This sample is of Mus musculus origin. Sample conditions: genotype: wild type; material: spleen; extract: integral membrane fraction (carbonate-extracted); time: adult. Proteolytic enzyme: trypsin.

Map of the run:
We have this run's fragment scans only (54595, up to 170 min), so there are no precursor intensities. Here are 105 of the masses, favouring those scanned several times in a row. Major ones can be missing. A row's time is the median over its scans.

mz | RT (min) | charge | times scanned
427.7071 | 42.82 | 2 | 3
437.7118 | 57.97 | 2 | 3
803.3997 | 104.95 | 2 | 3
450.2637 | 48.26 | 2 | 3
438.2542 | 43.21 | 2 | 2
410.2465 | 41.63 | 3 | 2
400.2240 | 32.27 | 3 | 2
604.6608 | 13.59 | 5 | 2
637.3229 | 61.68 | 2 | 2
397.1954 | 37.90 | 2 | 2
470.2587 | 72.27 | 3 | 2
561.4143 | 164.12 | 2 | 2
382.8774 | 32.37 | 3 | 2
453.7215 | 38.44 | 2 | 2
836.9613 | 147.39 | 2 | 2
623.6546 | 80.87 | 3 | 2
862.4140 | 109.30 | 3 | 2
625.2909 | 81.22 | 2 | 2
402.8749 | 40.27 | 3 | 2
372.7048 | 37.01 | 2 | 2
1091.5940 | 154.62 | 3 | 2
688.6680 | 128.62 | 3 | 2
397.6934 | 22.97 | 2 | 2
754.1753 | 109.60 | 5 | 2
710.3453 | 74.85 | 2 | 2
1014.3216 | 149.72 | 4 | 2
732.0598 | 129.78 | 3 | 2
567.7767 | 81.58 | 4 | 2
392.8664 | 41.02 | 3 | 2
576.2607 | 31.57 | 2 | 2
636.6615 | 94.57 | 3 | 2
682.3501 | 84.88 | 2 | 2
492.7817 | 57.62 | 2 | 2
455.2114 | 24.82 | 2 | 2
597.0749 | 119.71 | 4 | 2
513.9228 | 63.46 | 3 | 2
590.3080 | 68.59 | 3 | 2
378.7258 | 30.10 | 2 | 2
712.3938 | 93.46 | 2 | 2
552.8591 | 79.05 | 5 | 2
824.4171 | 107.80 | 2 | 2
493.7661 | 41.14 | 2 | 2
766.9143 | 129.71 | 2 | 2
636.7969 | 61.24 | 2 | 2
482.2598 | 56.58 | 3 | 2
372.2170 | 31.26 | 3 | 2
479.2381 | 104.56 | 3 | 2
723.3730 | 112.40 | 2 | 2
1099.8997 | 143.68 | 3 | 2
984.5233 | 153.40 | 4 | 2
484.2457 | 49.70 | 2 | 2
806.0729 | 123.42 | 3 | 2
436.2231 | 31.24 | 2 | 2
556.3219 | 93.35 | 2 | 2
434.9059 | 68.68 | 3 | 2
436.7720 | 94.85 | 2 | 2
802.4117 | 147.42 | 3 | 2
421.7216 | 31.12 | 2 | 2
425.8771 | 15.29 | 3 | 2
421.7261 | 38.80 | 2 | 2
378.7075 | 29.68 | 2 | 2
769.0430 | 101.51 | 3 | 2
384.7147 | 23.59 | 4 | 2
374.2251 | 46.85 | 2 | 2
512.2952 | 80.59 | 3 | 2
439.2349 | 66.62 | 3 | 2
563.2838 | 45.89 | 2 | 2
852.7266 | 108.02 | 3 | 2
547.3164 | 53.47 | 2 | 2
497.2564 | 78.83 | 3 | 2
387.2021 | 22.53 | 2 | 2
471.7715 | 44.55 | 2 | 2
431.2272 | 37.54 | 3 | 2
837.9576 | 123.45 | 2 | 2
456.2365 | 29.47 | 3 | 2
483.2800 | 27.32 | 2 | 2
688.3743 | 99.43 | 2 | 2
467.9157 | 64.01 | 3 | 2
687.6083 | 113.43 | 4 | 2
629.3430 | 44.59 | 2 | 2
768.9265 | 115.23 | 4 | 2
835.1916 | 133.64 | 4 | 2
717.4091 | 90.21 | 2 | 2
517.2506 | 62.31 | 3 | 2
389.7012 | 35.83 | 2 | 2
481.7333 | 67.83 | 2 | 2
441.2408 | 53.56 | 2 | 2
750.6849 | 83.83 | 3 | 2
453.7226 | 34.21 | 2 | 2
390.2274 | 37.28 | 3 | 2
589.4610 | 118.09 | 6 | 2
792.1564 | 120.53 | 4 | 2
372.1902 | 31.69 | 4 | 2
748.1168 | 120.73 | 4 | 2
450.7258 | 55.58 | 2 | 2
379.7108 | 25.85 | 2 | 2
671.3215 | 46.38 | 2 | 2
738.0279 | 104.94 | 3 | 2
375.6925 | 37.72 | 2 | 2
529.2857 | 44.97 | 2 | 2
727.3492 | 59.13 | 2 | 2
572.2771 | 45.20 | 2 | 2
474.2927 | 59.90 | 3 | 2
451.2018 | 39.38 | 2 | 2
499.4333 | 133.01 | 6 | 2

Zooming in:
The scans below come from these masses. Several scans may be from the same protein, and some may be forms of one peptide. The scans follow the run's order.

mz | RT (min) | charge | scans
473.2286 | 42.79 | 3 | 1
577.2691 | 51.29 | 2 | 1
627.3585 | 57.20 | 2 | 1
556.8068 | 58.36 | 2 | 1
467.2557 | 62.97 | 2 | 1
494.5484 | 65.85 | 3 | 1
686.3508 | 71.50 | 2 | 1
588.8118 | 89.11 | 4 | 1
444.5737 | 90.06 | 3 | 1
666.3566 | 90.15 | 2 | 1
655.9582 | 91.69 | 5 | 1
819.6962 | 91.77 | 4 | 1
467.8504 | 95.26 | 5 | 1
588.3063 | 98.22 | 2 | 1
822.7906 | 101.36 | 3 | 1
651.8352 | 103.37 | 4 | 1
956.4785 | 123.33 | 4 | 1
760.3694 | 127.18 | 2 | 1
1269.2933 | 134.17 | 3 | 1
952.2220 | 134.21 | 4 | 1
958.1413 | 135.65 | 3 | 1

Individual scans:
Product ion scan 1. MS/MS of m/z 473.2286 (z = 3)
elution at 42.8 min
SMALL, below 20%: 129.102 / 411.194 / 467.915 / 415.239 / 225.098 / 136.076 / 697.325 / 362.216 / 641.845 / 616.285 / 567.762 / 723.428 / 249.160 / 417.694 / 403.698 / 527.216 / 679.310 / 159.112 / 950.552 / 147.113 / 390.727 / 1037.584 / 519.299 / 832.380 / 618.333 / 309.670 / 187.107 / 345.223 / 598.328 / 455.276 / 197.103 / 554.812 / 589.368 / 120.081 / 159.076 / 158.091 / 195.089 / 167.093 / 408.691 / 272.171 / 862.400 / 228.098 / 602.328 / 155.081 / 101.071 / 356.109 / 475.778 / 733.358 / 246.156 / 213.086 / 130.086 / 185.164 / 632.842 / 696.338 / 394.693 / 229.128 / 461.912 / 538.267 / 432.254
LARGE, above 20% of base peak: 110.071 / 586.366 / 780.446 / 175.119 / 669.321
Matched peaks: 101.07 (imm(Q)) | 158.09 (y(1)-NH3) | 159.11 (a(2)) | 175.12 (y(1)) | 187.11 (b(2)) | 309.67 (y(4)^2) | 411.19 (y(10)^3) | 432.25 (y(3)) | 567.76 (y(9)^2) | 616.29 (y(10)^2) | 618.33 (y(4)) | 733.36 (y(5)) | 862.40 (y(6))
ID: VSPGSQEDWKER (confident, 99%)
Apparently also in the isolation window: HSSASGIGHIQVAR [z=3] - 225.10 (b(2)) | 246.16 (y(2)) | 345.22 (y(3)) | 527.22 (b(6)) | 586.37 (y(5)) | 697.33 (b(8)) | 780.45 (y(7)) | 950.55 (y(9)) | 1037.58 (y(10))

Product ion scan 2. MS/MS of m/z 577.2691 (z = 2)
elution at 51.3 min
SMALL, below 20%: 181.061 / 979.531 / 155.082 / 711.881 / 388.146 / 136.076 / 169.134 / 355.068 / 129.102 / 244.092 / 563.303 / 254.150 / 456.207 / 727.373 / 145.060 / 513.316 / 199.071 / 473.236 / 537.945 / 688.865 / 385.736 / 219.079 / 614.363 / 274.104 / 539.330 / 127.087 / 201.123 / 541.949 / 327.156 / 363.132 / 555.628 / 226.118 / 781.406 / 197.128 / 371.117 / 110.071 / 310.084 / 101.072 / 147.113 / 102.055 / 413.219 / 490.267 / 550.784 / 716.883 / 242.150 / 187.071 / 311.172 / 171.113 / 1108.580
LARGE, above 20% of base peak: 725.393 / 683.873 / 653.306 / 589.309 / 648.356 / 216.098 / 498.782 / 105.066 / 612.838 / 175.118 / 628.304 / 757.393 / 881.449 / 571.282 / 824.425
Matched peaks: 102.06 (imm(E)) | 136.08 (imm(Y)) | 145.06 (b(2)) | 175.12 (y(1)) | 274.10 (b(3)) | 327.16 (y(5)^2) | 371.12 (b(4)-NH3) | 388.15 (b(4)) | 589.31 (y(5)-CH4SO) | 653.31 (y(5))
ID: SGENIPM(+15.99)AYR (fairly confident, 90%)

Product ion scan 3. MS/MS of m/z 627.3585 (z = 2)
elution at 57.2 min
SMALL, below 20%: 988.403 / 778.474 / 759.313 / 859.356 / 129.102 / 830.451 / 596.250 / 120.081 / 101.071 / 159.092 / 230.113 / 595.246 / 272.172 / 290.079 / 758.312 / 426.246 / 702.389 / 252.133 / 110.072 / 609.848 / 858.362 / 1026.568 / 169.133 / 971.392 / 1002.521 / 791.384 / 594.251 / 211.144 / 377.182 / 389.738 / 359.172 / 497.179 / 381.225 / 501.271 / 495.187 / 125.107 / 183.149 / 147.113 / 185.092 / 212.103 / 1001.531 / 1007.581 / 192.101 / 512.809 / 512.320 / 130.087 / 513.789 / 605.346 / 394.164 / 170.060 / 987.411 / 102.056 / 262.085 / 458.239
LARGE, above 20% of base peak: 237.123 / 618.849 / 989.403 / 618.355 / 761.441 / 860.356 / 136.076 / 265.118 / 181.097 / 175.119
Matched peaks: 101.07 (a(1)) | 120.08 (imm(F)) | 175.12 (y(1)) | 212.10 (b(2)-H2O) | 230.11 (b(2)) | 252.13 (PGP internal) | 272.17 (y(2)) | 359.17 (b(3)-H2O) | 377.18 (b(3)) | 381.23 (y(7)-NH3^2) | 389.74 (y(7)^2) | 426.25 (y(4)) | 458.24 (b(4)-H2O) | 512.81 (y(9)^2) | 618.36 (precursor-H2O^2) | 618.85 (precursor-NH3^2) | 761.44 (y(7)-NH3) | 778.47 (y(7)) | 1007.58 (y(9)-NH3)
ID: QTFVPVRPGPR (confident, 99%)

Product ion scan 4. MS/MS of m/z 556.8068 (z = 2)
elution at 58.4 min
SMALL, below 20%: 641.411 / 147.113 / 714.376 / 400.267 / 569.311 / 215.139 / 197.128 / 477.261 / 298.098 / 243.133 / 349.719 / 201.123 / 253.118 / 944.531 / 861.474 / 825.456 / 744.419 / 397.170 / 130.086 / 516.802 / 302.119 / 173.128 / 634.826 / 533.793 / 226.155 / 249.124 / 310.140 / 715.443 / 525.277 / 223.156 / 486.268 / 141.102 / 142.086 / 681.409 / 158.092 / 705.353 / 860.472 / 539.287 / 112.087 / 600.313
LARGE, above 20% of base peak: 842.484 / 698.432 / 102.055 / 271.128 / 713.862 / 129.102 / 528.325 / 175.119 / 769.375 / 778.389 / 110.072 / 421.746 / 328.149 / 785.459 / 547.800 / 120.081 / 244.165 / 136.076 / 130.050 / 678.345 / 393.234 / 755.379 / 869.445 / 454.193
Matched peaks: 102.06 (imm(E)) | 112.09 (imm(R-NH3)) | 129.10 (y(1)-H2O) | 130.09 (y(1)-NH3) | 142.09 (b(1)) | 147.11 (y(1)) | 226.16 (y(2)-H2O) | 243.13 (a(2)) | 244.17 (y(2)) | 253.12 (b(2)-H2O) | 271.13 (b(2)) | 310.14 (b(3)-H2O) | 328.15 (b(3)) | 349.72 (y(6)^2) | 393.23 (y(7)^2) | 397.17 (b(4)-H2O) | 400.27 (y(3)) | 421.75 (y(8)^2) | 454.19 (b(5)-H2O) | 477.26 (y(9)-H2O^2) | 486.27 (y(9)^2) | 528.33 (y(4)) | 547.80 (precursor-H2O^2) | 641.41 (y(5)) | 681.41 (y(6)-NH3) | 698.43 (y(6)) | 785.46 (y(7)) | 825.46 (y(8)-NH3) | 842.48 (y(8)) | 869.45 (b(8))
ID: (+27.99)-LEGSGLQRPK (fairly confident, 90%)

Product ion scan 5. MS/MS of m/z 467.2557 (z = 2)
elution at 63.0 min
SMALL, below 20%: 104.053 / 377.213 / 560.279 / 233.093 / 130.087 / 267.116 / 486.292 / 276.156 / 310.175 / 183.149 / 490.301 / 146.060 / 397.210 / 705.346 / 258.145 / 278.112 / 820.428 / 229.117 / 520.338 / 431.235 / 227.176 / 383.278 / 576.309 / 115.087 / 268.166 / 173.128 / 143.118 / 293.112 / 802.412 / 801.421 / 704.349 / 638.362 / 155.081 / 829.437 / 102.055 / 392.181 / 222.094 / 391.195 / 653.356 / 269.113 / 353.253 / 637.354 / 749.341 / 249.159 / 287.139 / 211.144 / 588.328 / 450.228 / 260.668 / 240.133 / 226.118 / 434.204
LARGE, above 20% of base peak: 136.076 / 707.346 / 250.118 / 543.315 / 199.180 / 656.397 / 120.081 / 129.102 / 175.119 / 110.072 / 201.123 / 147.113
Matched peaks: 102.06 (imm(E)) | 129.10 (y(1)-H2O) | 130.09 (y(1)-NH3) | 136.08 (imm(Y)) | 147.11 (y(1)) | 250.12 (a(2)) | 258.15 (y(2)-H2O) | 268.17 (LGP internal) | 276.16 (y(2)) | 278.11 (b(2)) | 391.20 (b(3)) | 397.21 (GPIE internal) | 486.29 (y(4)) | 543.32 (y(5)) | 656.40 (y(6))
ID: NYLGPIEK (confident, 99%)

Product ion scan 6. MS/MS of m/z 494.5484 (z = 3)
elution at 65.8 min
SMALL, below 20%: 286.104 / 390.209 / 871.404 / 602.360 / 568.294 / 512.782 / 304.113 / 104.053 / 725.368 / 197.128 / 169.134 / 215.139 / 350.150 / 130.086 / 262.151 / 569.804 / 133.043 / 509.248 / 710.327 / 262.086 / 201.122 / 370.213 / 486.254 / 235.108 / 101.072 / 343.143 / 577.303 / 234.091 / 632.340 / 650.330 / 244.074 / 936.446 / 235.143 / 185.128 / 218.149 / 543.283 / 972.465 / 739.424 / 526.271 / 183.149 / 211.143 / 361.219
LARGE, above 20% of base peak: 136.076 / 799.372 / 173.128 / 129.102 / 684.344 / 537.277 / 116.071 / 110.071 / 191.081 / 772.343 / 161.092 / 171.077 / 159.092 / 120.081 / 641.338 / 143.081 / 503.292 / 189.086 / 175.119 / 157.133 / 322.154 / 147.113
Matched peaks: 101.07 (imm(Q)) | 104.05 (imm(M)) | 110.07 (imm(H)) | 129.10 (y(1)-H2O) | 130.09 (y(1)-NH3) | 133.04 (imm(C(cam))) | 136.08 (imm(Y)) | 147.11 (y(1)) | 159.09 (imm(W)) | 322.15 (a(2)) | 350.15 (b(2)) | 509.25 (y(4)-NH3) | 526.27 (y(4)) | 772.34 (y(6)) | 871.40 (y(7)) | 972.47 (y(8))
ID: YWC(+57.02)TVMDQNHK (confident, 99%)

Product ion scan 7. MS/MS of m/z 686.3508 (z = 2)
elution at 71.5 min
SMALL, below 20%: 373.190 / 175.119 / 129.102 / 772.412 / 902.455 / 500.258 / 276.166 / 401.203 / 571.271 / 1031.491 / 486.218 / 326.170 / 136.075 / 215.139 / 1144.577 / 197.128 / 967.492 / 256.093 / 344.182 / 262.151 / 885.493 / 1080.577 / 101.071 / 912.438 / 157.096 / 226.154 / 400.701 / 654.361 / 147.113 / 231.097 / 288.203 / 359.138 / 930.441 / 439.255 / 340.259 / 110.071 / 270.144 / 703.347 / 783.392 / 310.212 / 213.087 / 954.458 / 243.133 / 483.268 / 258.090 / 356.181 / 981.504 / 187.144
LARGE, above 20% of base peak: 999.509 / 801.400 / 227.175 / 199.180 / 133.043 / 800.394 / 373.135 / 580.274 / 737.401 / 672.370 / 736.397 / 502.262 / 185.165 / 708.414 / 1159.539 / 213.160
Matched peaks: 133.04 (imm(C(cam))) | 175.12 (y(1)) | 185.17 (a(2)) | 213.09 (TE-H2O internal) | 213.16 (b(2)) | 231.10 (TE internal) | 258.09 (C(+57.02)P internal) | 276.17 (y(2)) | 359.14 (C(+57.02)PT internal) | 373.19 (b(3)) | 401.20 (TEGL internal) | 500.26 (y(9)^2) | 502.26 (y(4)) | 571.27 (y(10)-H2O^2) | 580.27 (y(10)^2) | 654.36 (y(6)-H2O) | 672.37 (y(6)) | 783.39 (y(7)-H2O) | 902.46 (y(8)) | 967.49 (b(9)) | 981.50 (y(9)-H2O) | 999.51 (y(9)) | 1159.54 (y(10))
ID: LVC(+57.02)PTEGLPETR (confident, 99%)

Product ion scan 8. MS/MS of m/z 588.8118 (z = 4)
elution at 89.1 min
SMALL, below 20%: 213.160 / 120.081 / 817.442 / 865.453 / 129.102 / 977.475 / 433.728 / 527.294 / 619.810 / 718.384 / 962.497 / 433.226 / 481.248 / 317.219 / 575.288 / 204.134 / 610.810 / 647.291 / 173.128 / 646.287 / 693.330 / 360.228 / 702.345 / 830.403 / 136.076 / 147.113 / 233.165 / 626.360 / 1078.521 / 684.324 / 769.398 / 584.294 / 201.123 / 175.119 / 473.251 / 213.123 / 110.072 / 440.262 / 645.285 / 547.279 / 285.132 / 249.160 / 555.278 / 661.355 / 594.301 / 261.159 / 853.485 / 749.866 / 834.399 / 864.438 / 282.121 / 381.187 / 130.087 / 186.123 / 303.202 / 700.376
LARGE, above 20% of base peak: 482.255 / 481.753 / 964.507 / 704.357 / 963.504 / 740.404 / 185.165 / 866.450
Matched peaks: 110.07 (imm(H)) | 129.10 (y(1)-H2O) | 130.09 (y(1)-NH3) | 136.08 (imm(Y)) | 147.11 (y(1)) | 282.12 (SGH internal) | 381.19 (VSGH internal) | 440.26 (y(4)) | 527.29 (y(5)) | 575.29 (b(10)-H2O^2) | 584.29 (b(10)^2) | 610.81 (b(11)-H2O^2) | 619.81 (b(11)^2) | 626.36 (y(6)) | 684.32 (b(12)-H2O^2) | 693.33 (b(12)^2) | 740.40 (y(7)) | 749.87 (b(13)^2) | 853.49 (y(8))
ID: EYKPHLVDQGAM(+15.99)LLNVSGHVK at M+1 (fairly confident, 85%)

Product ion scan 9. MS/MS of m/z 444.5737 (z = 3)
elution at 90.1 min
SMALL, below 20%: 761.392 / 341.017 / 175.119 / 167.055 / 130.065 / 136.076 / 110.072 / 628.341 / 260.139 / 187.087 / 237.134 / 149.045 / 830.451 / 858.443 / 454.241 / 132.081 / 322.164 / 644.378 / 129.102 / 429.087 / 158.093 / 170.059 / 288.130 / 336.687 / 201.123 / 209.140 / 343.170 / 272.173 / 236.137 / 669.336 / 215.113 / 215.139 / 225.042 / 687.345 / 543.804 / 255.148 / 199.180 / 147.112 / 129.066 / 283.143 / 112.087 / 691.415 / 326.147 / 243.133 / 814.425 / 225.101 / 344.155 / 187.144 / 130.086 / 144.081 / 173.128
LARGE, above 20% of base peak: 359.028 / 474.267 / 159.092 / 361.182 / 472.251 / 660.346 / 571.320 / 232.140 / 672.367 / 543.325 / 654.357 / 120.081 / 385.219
Matched peaks: 112.09 (imm(R-NH3)) | 158.09 (y(1)-NH3) | 159.09 (imm(W)) | 173.13 (VT-CO internal) | 175.12 (y(1)) | 201.12 (VT internal) | 215.11 (y(2)-NH3) | 215.14 (LE-CO internal) | 232.14 (y(2)) | 243.13 (LE internal) | 322.16 (y(5)-NH3^2) | 336.69 (b(6)^2) | 343.17 (y(3)-H2O) | 344.16 (y(3)-NH3) | 361.18 (y(3)) | 385.22 (b(3)) | 454.24 (b(4)-H2O) | 472.25 (b(4)) | 474.27 (y(4)) | 543.33 (a(5)) | 571.32 (b(5)) | 654.36 (b(6)-H2O) | 660.35 (y(5)) | 672.37 (b(6)) | 761.39 (y(6)) | 830.45 (a(7)) | 858.44 (b(7))
ID: RLDSVTWLEGR (confident, 99%)

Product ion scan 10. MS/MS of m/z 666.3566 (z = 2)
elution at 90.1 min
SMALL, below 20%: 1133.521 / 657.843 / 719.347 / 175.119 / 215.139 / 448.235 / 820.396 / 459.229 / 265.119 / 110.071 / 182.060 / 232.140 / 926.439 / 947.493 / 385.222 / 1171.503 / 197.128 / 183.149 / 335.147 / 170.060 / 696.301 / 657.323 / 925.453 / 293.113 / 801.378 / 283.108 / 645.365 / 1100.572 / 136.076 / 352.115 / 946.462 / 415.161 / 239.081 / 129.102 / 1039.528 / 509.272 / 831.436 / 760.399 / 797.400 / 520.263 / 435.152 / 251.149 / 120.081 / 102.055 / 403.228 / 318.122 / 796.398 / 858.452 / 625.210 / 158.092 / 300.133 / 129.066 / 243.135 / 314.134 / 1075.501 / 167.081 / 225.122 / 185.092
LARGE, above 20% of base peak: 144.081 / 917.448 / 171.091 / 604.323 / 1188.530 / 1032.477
Same neutral mass as scan 9, in a different charge state and at about the same time. Shared peaks include scan 9's b(3), b(7), y(1) and y(2).
Matched peaks: 102.06 (imm(E)) | 158.09 (y(1)-NH3) | 175.12 (y(1)) | 232.14 (y(2)) | 385.22 (b(3)) | 657.84 (precursor-NH3^2) | 858.45 (b(7)) | 947.49 (y(8)) | 1100.57 (b(9))
ID: RLDSVTWLEGR (fairly confident, 90%)

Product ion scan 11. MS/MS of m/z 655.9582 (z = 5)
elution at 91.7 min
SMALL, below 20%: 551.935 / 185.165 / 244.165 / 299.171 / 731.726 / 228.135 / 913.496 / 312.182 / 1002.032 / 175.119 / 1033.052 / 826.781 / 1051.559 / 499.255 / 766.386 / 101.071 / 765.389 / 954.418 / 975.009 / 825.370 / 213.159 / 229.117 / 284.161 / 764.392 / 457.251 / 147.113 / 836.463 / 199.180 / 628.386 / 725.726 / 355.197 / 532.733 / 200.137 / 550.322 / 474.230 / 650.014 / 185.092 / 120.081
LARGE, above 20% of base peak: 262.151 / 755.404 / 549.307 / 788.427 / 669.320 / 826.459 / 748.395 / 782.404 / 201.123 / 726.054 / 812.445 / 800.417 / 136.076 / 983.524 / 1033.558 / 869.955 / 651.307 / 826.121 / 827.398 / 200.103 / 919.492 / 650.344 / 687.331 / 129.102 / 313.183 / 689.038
Matched peaks: 101.07 (imm(Q)) | 175.12 (y(1)) | 185.09 (b(2)) | 185.17 (LV-CO internal) | 200.10 (AQ internal) | 200.14 (QV-CO internal) | 201.12 (DL-CO internal) | 213.16 (LV internal) | 228.14 (QV internal) | 229.12 (DL internal) | 262.15 (y(2)) | 284.16 (b(3)) | 299.17 (VAQ internal) | 355.20 (b(4)) | 474.23 (y(4)) | 499.26 (b(6)) | 549.31 (y(9)^2) | 669.32 (b(8)-H2O) | 687.33 (b(8)) | 689.04 (y(18)^3) | 731.73 (y(19)^3) | 748.40 (y(13)^2) | 755.40 (y(20)^3) | 782.40 (b(9)-H2O) | 788.43 (y(21)^3) | 800.42 (b(9)) | 812.45 (y(14)^2) | 826.12 (y(22)^3) | 826.46 (y(22)^3 M+1) | 869.96 (y(15)^2) | 913.50 (b(10)) | 919.49 (y(16)^2) | 975.01 (y(17)-NH3^2) | 983.52 (y(17)^2) | 1033.05 (y(18)^2) | 1033.56 (y(18)^2 M+1)
ID: SPVAGSSTILVAQVQVDKPVSDLRKPEPDSR (confident, 98%)

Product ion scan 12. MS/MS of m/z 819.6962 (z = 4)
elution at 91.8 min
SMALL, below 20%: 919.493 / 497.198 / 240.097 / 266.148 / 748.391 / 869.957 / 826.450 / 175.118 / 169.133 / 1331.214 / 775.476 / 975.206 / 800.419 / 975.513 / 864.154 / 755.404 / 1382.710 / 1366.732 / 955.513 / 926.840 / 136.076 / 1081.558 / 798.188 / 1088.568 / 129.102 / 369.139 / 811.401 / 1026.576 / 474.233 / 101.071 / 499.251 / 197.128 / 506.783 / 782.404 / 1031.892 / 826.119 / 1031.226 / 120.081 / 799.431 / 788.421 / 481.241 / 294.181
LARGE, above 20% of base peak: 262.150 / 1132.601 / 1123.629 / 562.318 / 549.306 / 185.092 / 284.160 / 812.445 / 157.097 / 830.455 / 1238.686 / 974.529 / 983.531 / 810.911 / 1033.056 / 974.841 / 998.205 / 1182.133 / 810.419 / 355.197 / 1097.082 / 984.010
Same neutral mass as scan 11, at another charge and at about the same time. Shared peaks include scan 11's y(14)^2, y(15)^2, y(16)^2, y(17)^2, y(18)^2, y(20)^3, y(21)^3 and y(22)^3.
Matched peaks: 101.07 (imm(Q)) | 157.10 (a(2)) | 169.13 (PV-CO internal) | 175.12 (y(1)) | 185.09 (b(2)) | 197.13 (PV internal) | 262.15 (y(2)) | 266.15 (b(3)-H2O) | 284.16 (b(3)) | 355.20 (b(4)) | 474.23 (y(4)) | 481.24 (b(6)-H2O) | 499.25 (b(6)) | 549.31 (y(9)^2) | 748.39 (y(13)^2) | 755.40 (y(20)^3) | 782.40 (b(9)-H2O) | 788.42 (y(21)^3) | 800.42 (b(9)) | 810.42 (y(7)-H2O) | 811.40 (y(7)-NH3) | 812.45 (y(14)^2) | 826.12 (y(22)^3) | 826.45 (y(22)^3 M+1) | 869.96 (y(15)^2) | 919.49 (y(16)^2) | 955.51 (y(26)^3) | 974.53 (y(27)^3) | 983.53 (y(17)^2) | 998.21 (y(28)^3) | 1031.23 (y(29)^3) | 1033.06 (y(18)^2) | 1081.56 (b(22)-NH3^2) | 1088.57 (y(19)-NH3^2) | 1097.08 (y(19)^2) | 1132.60 (y(20)^2) | 1182.13 (y(21)^2) | 1238.69 (y(22)^2)
ID: SPVAGSSTILVAQVQVDKPVSDLRKPEPDSR (confident, 98%)

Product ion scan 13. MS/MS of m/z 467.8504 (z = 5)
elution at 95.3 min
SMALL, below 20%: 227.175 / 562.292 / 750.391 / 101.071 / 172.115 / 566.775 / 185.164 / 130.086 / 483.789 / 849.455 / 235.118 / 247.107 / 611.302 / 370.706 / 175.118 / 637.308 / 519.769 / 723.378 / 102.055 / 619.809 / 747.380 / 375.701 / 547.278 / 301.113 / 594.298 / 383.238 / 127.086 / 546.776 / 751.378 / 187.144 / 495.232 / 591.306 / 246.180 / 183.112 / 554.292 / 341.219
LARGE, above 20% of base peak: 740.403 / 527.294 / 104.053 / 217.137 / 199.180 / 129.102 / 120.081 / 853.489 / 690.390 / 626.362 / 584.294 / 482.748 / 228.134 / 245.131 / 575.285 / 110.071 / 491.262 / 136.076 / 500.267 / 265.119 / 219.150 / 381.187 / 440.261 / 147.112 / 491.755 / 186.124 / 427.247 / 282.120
Matched peaks: 101.07 (imm(Q)) | 102.06 (a(1)) | 104.05 (imm(M)) | 110.07 (imm(H)) | 129.10 (y(1)-H2O) | 130.09 (y(1)-NH3) | 136.08 (imm(Y)) | 147.11 (y(1)) | 199.18 (LL-CO internal) | 217.14 (ML-CO internal) | 227.18 (LL internal) | 228.13 (LN internal) | 235.12 (PH internal) | 245.13 (ML internal) | 246.18 (y(2)) | 265.12 (a(2)) | 282.12 (SGH internal) | 301.11 (DQG internal) | 341.22 (LLN internal) | 370.71 (y(7)^2) | 375.70 (b(6)-H2O^2) | 381.19 (VSGH internal) | 383.24 (y(3)) | 427.25 (y(8)^2) | 440.26 (y(4)) | 482.75 (b(8)-H2O^2) | 483.79 (y(9)^2) | 491.76 (b(8)^2) | 527.29 (y(5)) | 546.78 (b(9)-H2O^2) | 547.28 (b(9)-H2O^2 M+1) | 575.29 (b(10)-H2O^2) | 584.29 (b(10)^2) | 611.30 (b(11)-NH3^2) | 619.81 (b(11)^2) | 626.36 (y(6)) | 637.31 (b(5)-H2O) | 723.38 (y(7)-NH3) | 740.40 (y(7)) | 750.39 (b(6)-H2O) | 751.38 (b(6)-NH3) | 849.46 (b(7)-H2O) | 853.49 (y(8))
ID: EYKPHLVDQGAMLLNVSGHVK (confident, 99%)

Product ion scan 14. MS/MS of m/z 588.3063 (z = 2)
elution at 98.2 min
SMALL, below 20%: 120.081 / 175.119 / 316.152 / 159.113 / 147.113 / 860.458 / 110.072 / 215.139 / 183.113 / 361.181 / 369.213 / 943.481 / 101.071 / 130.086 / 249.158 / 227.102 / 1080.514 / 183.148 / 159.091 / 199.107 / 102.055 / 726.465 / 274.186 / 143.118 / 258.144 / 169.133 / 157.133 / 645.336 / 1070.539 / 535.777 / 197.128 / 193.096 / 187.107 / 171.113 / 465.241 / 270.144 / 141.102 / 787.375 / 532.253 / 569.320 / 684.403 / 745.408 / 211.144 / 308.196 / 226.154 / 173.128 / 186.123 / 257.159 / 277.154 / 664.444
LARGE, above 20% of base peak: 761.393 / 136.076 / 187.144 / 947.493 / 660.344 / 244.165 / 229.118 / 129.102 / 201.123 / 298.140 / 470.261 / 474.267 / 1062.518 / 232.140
Relative to scan 10, the neutral mass is about 156.10 Da lighter. Recurring here: that scan's y(1), y(2) and y(8). Shifted by that mass: that scan's b(3) to 229.12 (b(2) here).
Matched peaks: 102.06 (imm(E)) | 159.09 (imm(W)) | 159.11 (SV-CO internal) | 175.12 (y(1)) | 187.11 (SV internal) | 201.12 (a(2)) | 229.12 (b(2)) | 232.14 (y(2)) | 298.14 (b(3)-H2O) | 316.15 (b(3)) | 361.18 (y(3)) | 465.24 (y(8)-H2O^2) | 474.27 (y(4)) | 660.34 (y(5)) | 761.39 (y(6)) | 860.46 (y(7)) | 947.49 (y(8)) | 1062.52 (y(9))
ID: LDSVTWLEGR (confident, 99%)

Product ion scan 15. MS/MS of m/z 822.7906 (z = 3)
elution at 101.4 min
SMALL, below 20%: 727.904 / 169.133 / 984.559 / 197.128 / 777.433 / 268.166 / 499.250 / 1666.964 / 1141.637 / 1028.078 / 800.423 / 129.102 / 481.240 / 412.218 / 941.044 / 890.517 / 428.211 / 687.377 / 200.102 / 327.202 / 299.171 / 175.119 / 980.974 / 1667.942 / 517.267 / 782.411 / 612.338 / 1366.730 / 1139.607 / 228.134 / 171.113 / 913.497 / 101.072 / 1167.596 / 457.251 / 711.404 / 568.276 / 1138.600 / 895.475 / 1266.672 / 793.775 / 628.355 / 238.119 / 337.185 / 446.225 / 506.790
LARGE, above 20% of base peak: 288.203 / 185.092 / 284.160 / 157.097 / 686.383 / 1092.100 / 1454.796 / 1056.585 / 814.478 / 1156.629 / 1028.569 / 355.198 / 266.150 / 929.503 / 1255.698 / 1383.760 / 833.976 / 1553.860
Relative to scan 11, the neutral mass is about 809.40 Da lighter. Recurring here: scan 11's b(2), b(3), b(4), b(6), b(10) and y(1). Moved by the same mass, divided by the ion's charge: that scan's y(18)^2 to 628.36 (y(11)^2 here).
Matched peaks: 101.07 (imm(Q)) | 157.10 (a(2)) | 169.13 (PV-CO internal) | 171.11 (VA internal) | 175.12 (y(1)) | 185.09 (b(2)) | 197.13 (PV internal) | 200.10 (AQ internal) | 228.13 (QV internal) | 266.15 (b(3)-H2O) | 268.17 (PVA internal) | 284.16 (b(3)) | 288.20 (y(2)) | 299.17 (VAQ internal) | 327.20 (a(4)) | 337.19 (b(4)-H2O) | 355.20 (b(4)) | 412.22 (b(5)) | 481.24 (b(6)-H2O) | 499.25 (b(6)) | 568.28 (b(7)-H2O) | 628.36 (y(11)^2) | 686.38 (y(6)) | 727.90 (y(13)^2) | 777.43 (y(14)^2) | 782.41 (b(9)-H2O) | 793.78 (y(23)^3) | 814.48 (y(7)) | 833.98 (y(15)^2) | 890.52 (y(16)^2) | 913.50 (b(10)) | 929.50 (y(8)) | 941.04 (y(17)^2) | 984.56 (y(18)^2) | 1028.08 (y(19)^2) | 1028.57 (y(9)) | 1056.59 (y(20)^2) | 1092.10 (y(21)^2) | 1139.61 (y(10)-NH3) | 1141.64 (y(22)^2) | 1156.63 (y(10)) | 1255.70 (y(11)) | 1366.73 (y(12)-NH3) | 1383.76 (y(12)) | 1454.80 (y(13)) | 1553.86 (y(14))
ID: SPVAGSSTILVAQVQVDKPVSDLR (confident, 99%)

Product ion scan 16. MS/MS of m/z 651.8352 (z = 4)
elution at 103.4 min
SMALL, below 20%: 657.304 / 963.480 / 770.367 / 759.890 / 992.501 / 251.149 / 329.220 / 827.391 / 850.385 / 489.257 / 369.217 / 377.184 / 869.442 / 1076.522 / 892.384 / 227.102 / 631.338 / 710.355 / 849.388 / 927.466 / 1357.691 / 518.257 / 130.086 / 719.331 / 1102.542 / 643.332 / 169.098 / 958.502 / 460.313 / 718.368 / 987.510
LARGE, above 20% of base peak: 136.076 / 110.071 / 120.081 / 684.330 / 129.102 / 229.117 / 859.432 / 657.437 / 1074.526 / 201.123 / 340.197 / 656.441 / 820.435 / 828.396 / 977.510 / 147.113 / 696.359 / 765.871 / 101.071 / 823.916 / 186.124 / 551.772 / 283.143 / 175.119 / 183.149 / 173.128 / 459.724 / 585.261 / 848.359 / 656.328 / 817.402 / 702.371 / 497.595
Matched peaks: 101.07 (imm(Q)) | 110.07 (imm(H)) | 120.08 (imm(F)) | 136.08 (imm(Y)) | 340.20 (y(3)) | 459.72 (b(8)^2) | 585.26 (b(5)) | 684.33 (b(6)) | 696.36 (y(6)) | 710.36 (b(12)^2) | 759.89 (b(13)^2) | 823.92 (b(14)^2) | 859.43 (y(7)) | 958.50 (y(8)) | 1076.52 (b(18)^2)
ID: DREPSVPHFKPEVQVYENIHLA (fairly confident, 90%)

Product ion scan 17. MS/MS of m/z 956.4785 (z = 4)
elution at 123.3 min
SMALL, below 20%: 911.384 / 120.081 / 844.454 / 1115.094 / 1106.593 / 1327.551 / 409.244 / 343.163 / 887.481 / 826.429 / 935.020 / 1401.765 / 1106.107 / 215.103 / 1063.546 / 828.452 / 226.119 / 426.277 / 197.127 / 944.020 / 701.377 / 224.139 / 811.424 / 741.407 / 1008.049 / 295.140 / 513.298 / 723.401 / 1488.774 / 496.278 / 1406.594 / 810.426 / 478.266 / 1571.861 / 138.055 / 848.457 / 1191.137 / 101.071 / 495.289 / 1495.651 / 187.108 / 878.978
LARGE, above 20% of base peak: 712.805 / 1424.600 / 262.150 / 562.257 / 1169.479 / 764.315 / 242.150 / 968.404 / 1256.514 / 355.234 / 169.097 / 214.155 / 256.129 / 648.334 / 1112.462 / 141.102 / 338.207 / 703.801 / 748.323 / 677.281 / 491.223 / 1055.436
Matched peaks: 101.07 (a(1)) | 120.08 (imm(F)) | 141.10 (AP-CO internal) | 169.10 (AP internal) | 187.11 (VD-CO internal) | 214.16 (a(2)) | 215.10 (VD internal) | 224.14 (b(2)-H2O) | 226.12 (PQ internal) | 242.15 (b(2)) | 256.13 (PAS internal) | 262.15 (y(2)) | 338.21 (b(3)-NH3) | 343.16 (QVD internal) | 355.23 (b(3)) | 409.24 (b(4)-NH3) | 491.22 (y(5)) | 495.29 (b(5)-H2O) | 496.28 (b(5)-NH3) | 513.30 (b(5)) | 562.26 (y(6)) | 677.28 (y(7)) | 703.80 (y(16)-H2O^2) | 712.81 (y(16)^2) | 723.40 (b(7)-H2O) | 741.41 (b(7)) | 748.32 (y(17)^2) | 764.32 (y(8)) | 810.43 (b(8)-H2O) | 811.42 (b(8)-NH3) | 828.45 (b(8)) | 887.48 (b(17)^2) | 911.38 (y(9)) | 935.02 (b(18)-H2O^2) | 944.02 (b(18)^2) | 968.40 (y(10)) | 1008.05 (b(19)^2) | 1055.44 (y(11)) | 1106.59 (b(21)-NH3^2) | 1112.46 (y(12)) | 1115.09 (b(21)^2) | 1169.48 (y(13)) | 1191.14 (b(23)-H2O^2) | 1256.51 (y(14)) | 1327.55 (y(15)) | 1406.59 (y(16)-H2O) | 1424.60 (y(16)) | 1495.65 (y(17))
ID: QLIASLDSPQLSQVHGVIQVDVAPASGGSGFSDAGGDSR (confident, 99%)

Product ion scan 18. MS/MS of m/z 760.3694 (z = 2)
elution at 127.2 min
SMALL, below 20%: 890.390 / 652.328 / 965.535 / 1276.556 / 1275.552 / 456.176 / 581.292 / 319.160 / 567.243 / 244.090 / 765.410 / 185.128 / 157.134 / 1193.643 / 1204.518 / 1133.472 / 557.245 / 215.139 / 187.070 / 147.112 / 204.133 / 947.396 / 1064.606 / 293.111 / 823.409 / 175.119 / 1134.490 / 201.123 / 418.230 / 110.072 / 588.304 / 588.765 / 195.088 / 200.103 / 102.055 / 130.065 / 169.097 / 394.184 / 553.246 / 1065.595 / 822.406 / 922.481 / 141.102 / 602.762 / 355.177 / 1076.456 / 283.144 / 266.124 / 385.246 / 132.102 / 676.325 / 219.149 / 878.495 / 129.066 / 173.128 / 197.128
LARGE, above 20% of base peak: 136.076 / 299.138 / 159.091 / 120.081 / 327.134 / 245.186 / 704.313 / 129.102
Matched peaks: 102.06 (imm(E)) | 110.07 (imm(H)) | 120.08 (imm(F)) | 132.10 (y(1)) | 136.08 (imm(Y)) | 159.09 (imm(W)) | 195.09 (b(2)) | 200.10 (GAA internal) | 244.09 (GEG internal) | 245.19 (y(2)) | 266.12 (b(3)) | 394.18 (b(4)) | 557.25 (b(5)) | 567.24 (b(10)^2) | 602.76 (b(11)^2) | 704.31 (b(6)) | 890.39 (b(7)) | 1076.46 (b(9)) | 1133.47 (b(10)) | 1204.52 (b(11)) | 1275.55 (b(12)) | 1276.56 (b(12) M+1)
ID: GHAQYFWGEGAALL (confident, 99%)

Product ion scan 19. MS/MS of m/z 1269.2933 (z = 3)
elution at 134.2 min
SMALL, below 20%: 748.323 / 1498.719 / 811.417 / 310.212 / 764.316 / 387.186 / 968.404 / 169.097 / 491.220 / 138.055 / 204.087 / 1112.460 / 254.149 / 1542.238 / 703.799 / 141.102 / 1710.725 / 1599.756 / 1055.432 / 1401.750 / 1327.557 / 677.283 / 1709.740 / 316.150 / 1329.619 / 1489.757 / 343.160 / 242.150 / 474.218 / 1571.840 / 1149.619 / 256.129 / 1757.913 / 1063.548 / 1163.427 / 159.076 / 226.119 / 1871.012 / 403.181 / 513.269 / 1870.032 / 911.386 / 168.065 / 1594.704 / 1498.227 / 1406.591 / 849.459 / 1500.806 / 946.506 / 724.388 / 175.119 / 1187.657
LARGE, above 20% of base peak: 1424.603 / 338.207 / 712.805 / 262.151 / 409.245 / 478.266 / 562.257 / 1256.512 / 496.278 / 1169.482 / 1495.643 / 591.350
Compared with scan 17, the neutral mass is about 17.03 Da lighter. Shared peaks include that scan's y(12), y(13), y(14), y(15), y(16), y(16)^2, y(17) and y(17)^2. Moved by the same mass: scan 17's b(3) to 338.21, b(5) to 496.28, b(7) to 724.39, b(8) to 811.42.
Matched peaks: 141.10 (AP-CO internal) | 159.08 (AS internal) | 169.10 (AP internal) | 175.12 (y(1)) | 226.12 (PQ internal) | 242.15 (QL internal) | 256.13 (PAS internal) | 262.15 (y(2)) | 310.21 (a(3)) | 316.15 (SLD internal) | 338.21 (b(3)) | 343.16 (QVD internal) | 387.19 (ASLD internal) | 403.18 (SLDS internal) | 409.25 (b(4)) | 478.27 (b(5)-H2O) | 491.22 (y(5)) | 496.28 (b(5)) | 562.26 (y(6)) | 591.35 (b(6)-H2O) | 677.28 (y(7)) | 703.80 (y(16)-H2O^2) | 712.81 (y(16)^2) | 724.39 (b(7)) | 748.32 (y(17)^2) | 764.32 (y(8)) | 811.42 (b(8)) | 911.39 (y(9)) | 968.40 (y(10)) | 1055.43 (y(11)) | 1112.46 (y(12)) | 1149.62 (b(11)) | 1169.48 (y(13)) | 1256.51 (y(14)) | 1327.56 (y(15)) | 1406.59 (y(16)-H2O) | 1424.60 (y(16)) | 1495.64 (y(17)) | 1498.23 (y(31)^2) | 1498.72 (y(31)^2 M+1) | 1594.70 (y(18)) | 1709.74 (y(19))
ID: (-17.03)-QLIASLDSPQLSQVHGVIQVDVAPASGGSGFSDAGGDSR (confident, 99%)

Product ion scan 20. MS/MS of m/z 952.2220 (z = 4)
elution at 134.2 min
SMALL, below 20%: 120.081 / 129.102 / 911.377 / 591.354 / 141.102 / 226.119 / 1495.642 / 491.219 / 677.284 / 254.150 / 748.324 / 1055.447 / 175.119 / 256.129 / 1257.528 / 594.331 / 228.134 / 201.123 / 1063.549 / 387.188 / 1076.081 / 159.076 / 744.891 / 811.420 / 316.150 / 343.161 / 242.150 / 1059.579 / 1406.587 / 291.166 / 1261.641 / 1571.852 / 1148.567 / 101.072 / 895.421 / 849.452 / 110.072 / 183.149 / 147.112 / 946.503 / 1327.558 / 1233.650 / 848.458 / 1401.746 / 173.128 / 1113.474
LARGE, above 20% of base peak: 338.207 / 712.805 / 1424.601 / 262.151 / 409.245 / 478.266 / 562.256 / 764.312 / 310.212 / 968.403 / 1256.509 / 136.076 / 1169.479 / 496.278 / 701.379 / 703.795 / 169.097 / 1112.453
The same neutral mass as scan 19, at another charge and at about the same time. Shared peaks include that scan's y(12), y(13), y(14), y(15), y(16), y(16)^2, y(17) and y(17)^2.
Matched peaks: 101.07 (imm(Q)) | 110.07 (imm(H)) | 120.08 (imm(F)) | 141.10 (AP-CO internal) | 159.08 (AS internal) | 169.10 (AP internal) | 173.13 (SL-CO internal) | 175.12 (y(1)) | 201.12 (SL internal) | 226.12 (PQ internal) | 228.13 (QV internal) | 242.15 (QL internal) | 256.13 (PAS internal) | 262.15 (y(2)) | 310.21 (a(3)) | 316.15 (SLD internal) | 338.21 (b(3)) | 343.16 (QVD internal) | 387.19 (ASLD internal) | 409.25 (b(4)) | 478.27 (b(5)-H2O) | 491.22 (y(5)) | 496.28 (b(5)) | 562.26 (y(6)) | 591.35 (b(6)-H2O) | 677.28 (y(7)) | 703.80 (y(16)-H2O^2) | 712.81 (y(16)^2) | 748.32 (y(17)^2) | 764.31 (y(8)) | 811.42 (b(8)) | 911.38 (y(9)) | 968.40 (y(10)) | 1055.45 (y(11)) | 1112.45 (y(12)) | 1169.48 (y(13)) | 1256.51 (y(14)) | 1327.56 (y(15)) | 1406.59 (y(16)-H2O) | 1424.60 (y(16)) | 1495.64 (y(17))
ID: (-17.03)-QLIASLDSPQLSQVHGVIQVDVAPASGGSGFSDAGGDSR (confident, 99%)

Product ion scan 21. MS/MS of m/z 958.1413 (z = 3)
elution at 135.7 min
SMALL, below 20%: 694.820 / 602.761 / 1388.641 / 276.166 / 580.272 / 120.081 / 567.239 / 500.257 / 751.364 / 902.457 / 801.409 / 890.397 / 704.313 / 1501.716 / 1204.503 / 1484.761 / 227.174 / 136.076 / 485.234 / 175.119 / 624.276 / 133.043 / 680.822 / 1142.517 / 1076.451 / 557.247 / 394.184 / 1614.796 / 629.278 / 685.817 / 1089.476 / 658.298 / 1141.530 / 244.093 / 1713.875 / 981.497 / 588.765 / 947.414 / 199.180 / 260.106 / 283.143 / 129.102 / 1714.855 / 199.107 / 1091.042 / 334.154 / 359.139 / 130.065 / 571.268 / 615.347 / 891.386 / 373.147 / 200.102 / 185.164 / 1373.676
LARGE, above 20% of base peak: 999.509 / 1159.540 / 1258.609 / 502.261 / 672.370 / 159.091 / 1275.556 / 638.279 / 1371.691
Against scan 18, the neutral mass is about 1352.68 Da heavier. The peaks in common include that scan's b(5), b(6), b(7), b(9), b(10)^2, b(11), b(11)^2 and b(12). Shifted by that mass: scan 18's y(1) to 1484.76 (y(13) here).
Matched peaks: 120.08 (imm(F)) | 133.04 (imm(C(cam))) | 136.08 (imm(Y)) | 159.09 (imm(W)) | 175.12 (y(1)) | 199.11 (PT internal) | 199.18 (LL-CO internal) | 200.10 (AQ internal) | 227.17 (LL internal) | 244.09 (GEG internal) | 260.11 (VC(+57.02) internal) | 276.17 (y(2)) | 334.15 (FW internal) | 359.14 (C(+57.02)PT internal) | 394.18 (b(4)) | 485.23 (y(4)-NH3) | 500.26 (y(9)^2) | 502.26 (y(4)) | 557.25 (b(5)) | 567.24 (b(10)^2) | 571.27 (y(10)-H2O^2) | 580.27 (y(10)^2) | 602.76 (b(11)^2) | 615.35 (y(5)) | 629.28 (b(12)-H2O^2) | 638.28 (b(12)^2) | 672.37 (y(6)) | 685.82 (b(13)-H2O^2) | 694.82 (b(13)^2) | 704.31 (b(6)) | 751.36 (b(14)^2) | 801.41 (y(7)) | 890.40 (b(7)) | 902.46 (y(8)) | 947.41 (b(8)) | 981.50 (y(9)-H2O) | 999.51 (y(9)) | 1076.45 (b(9)) | 1141.53 (y(10)-H2O) | 1142.52 (y(10)-NH3) | 1159.54 (y(10)) | 1204.50 (b(11)) | 1258.61 (y(11)) | 1275.56 (b(12)) | 1371.69 (y(12)) | 1388.64 (b(13)) | 1484.76 (y(13)) | 1501.72 (b(14)) | 1614.80 (b(15)) | 1713.88 (b(16))
ID: GHAQYFWGEGAALLLVC(+57.02)PTEGLPETR (confident, 99%)

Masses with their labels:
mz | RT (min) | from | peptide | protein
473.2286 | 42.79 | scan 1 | VSPGSQEDWKER | Synpo2
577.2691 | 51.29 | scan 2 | SGENIPM(+15.99)AYR | Tgm1
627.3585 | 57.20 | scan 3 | QTFVPVRPGPR | Tgm1
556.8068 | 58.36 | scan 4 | (+27.99)-LEGSGLQRPK | Tgm1
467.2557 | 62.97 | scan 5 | NYLGPIEK | Micu2
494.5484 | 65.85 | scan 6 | YWC(+57.02)TVMDQNHK | Ly6g6f
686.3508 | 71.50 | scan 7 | LVC(+57.02)PTEGLPETR | Ly6g6f
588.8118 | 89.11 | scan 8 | EYKPHLVDQGAM(+15.99)LLNVSGHVK at M+1 | Tgm1
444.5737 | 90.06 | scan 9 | RLDSVTWLEGR | Ly6g6f
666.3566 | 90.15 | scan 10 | RLDSVTWLEGR | Ly6g6f
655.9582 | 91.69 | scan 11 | SPVAGSSTILVAQVQVDKPVSDLRKPEPDSR | Ly6g6f
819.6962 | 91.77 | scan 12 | SPVAGSSTILVAQVQVDKPVSDLRKPEPDSR | Ly6g6f
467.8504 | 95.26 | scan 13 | EYKPHLVDQGAMLLNVSGHVK | Tgm1
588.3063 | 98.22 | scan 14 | LDSVTWLEGR | Ly6g6f
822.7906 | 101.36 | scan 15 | SPVAGSSTILVAQVQVDKPVSDLR | Ly6g6f
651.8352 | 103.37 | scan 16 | DREPSVPHFKPEVQVYENIHLA | Ly6g6f
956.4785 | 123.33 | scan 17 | QLIASLDSPQLSQVHGVIQVDVAPASGGSGFSDAGGDSR | Tgm1
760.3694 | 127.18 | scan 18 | GHAQYFWGEGAALL | Ly6g6f
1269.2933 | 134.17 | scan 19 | (-17.03)-QLIASLDSPQLSQVHGVIQVDVAPASGGSGFSDAGGDSR | Tgm1
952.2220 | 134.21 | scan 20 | (-17.03)-QLIASLDSPQLSQVHGVIQVDVAPASGGSGFSDAGGDSR | Tgm1
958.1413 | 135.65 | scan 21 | GHAQYFWGEGAALLLVC(+57.02)PTEGLPETR | Ly6g6f

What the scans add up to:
- Scans 2, 3, 4, 8, 13, 17, 19 and 20: 5 peptides of Protein-glutamine gamma-glutamyltransferase K (Tgm1, Q9JLF6). These scans cover residues 653-673, 727-736 and 753-812 of its 815 residues.
- Scans 6, 7, 9, 10, 11, 12, 14, 15, 16, 18 and 21: 9 peptides of Ly6g6f protein (Ly6g6f, B2RXM6). These scans cover residues 53-83, 105-115, 154-164, 169-194 and 269-290 of its 300 residues.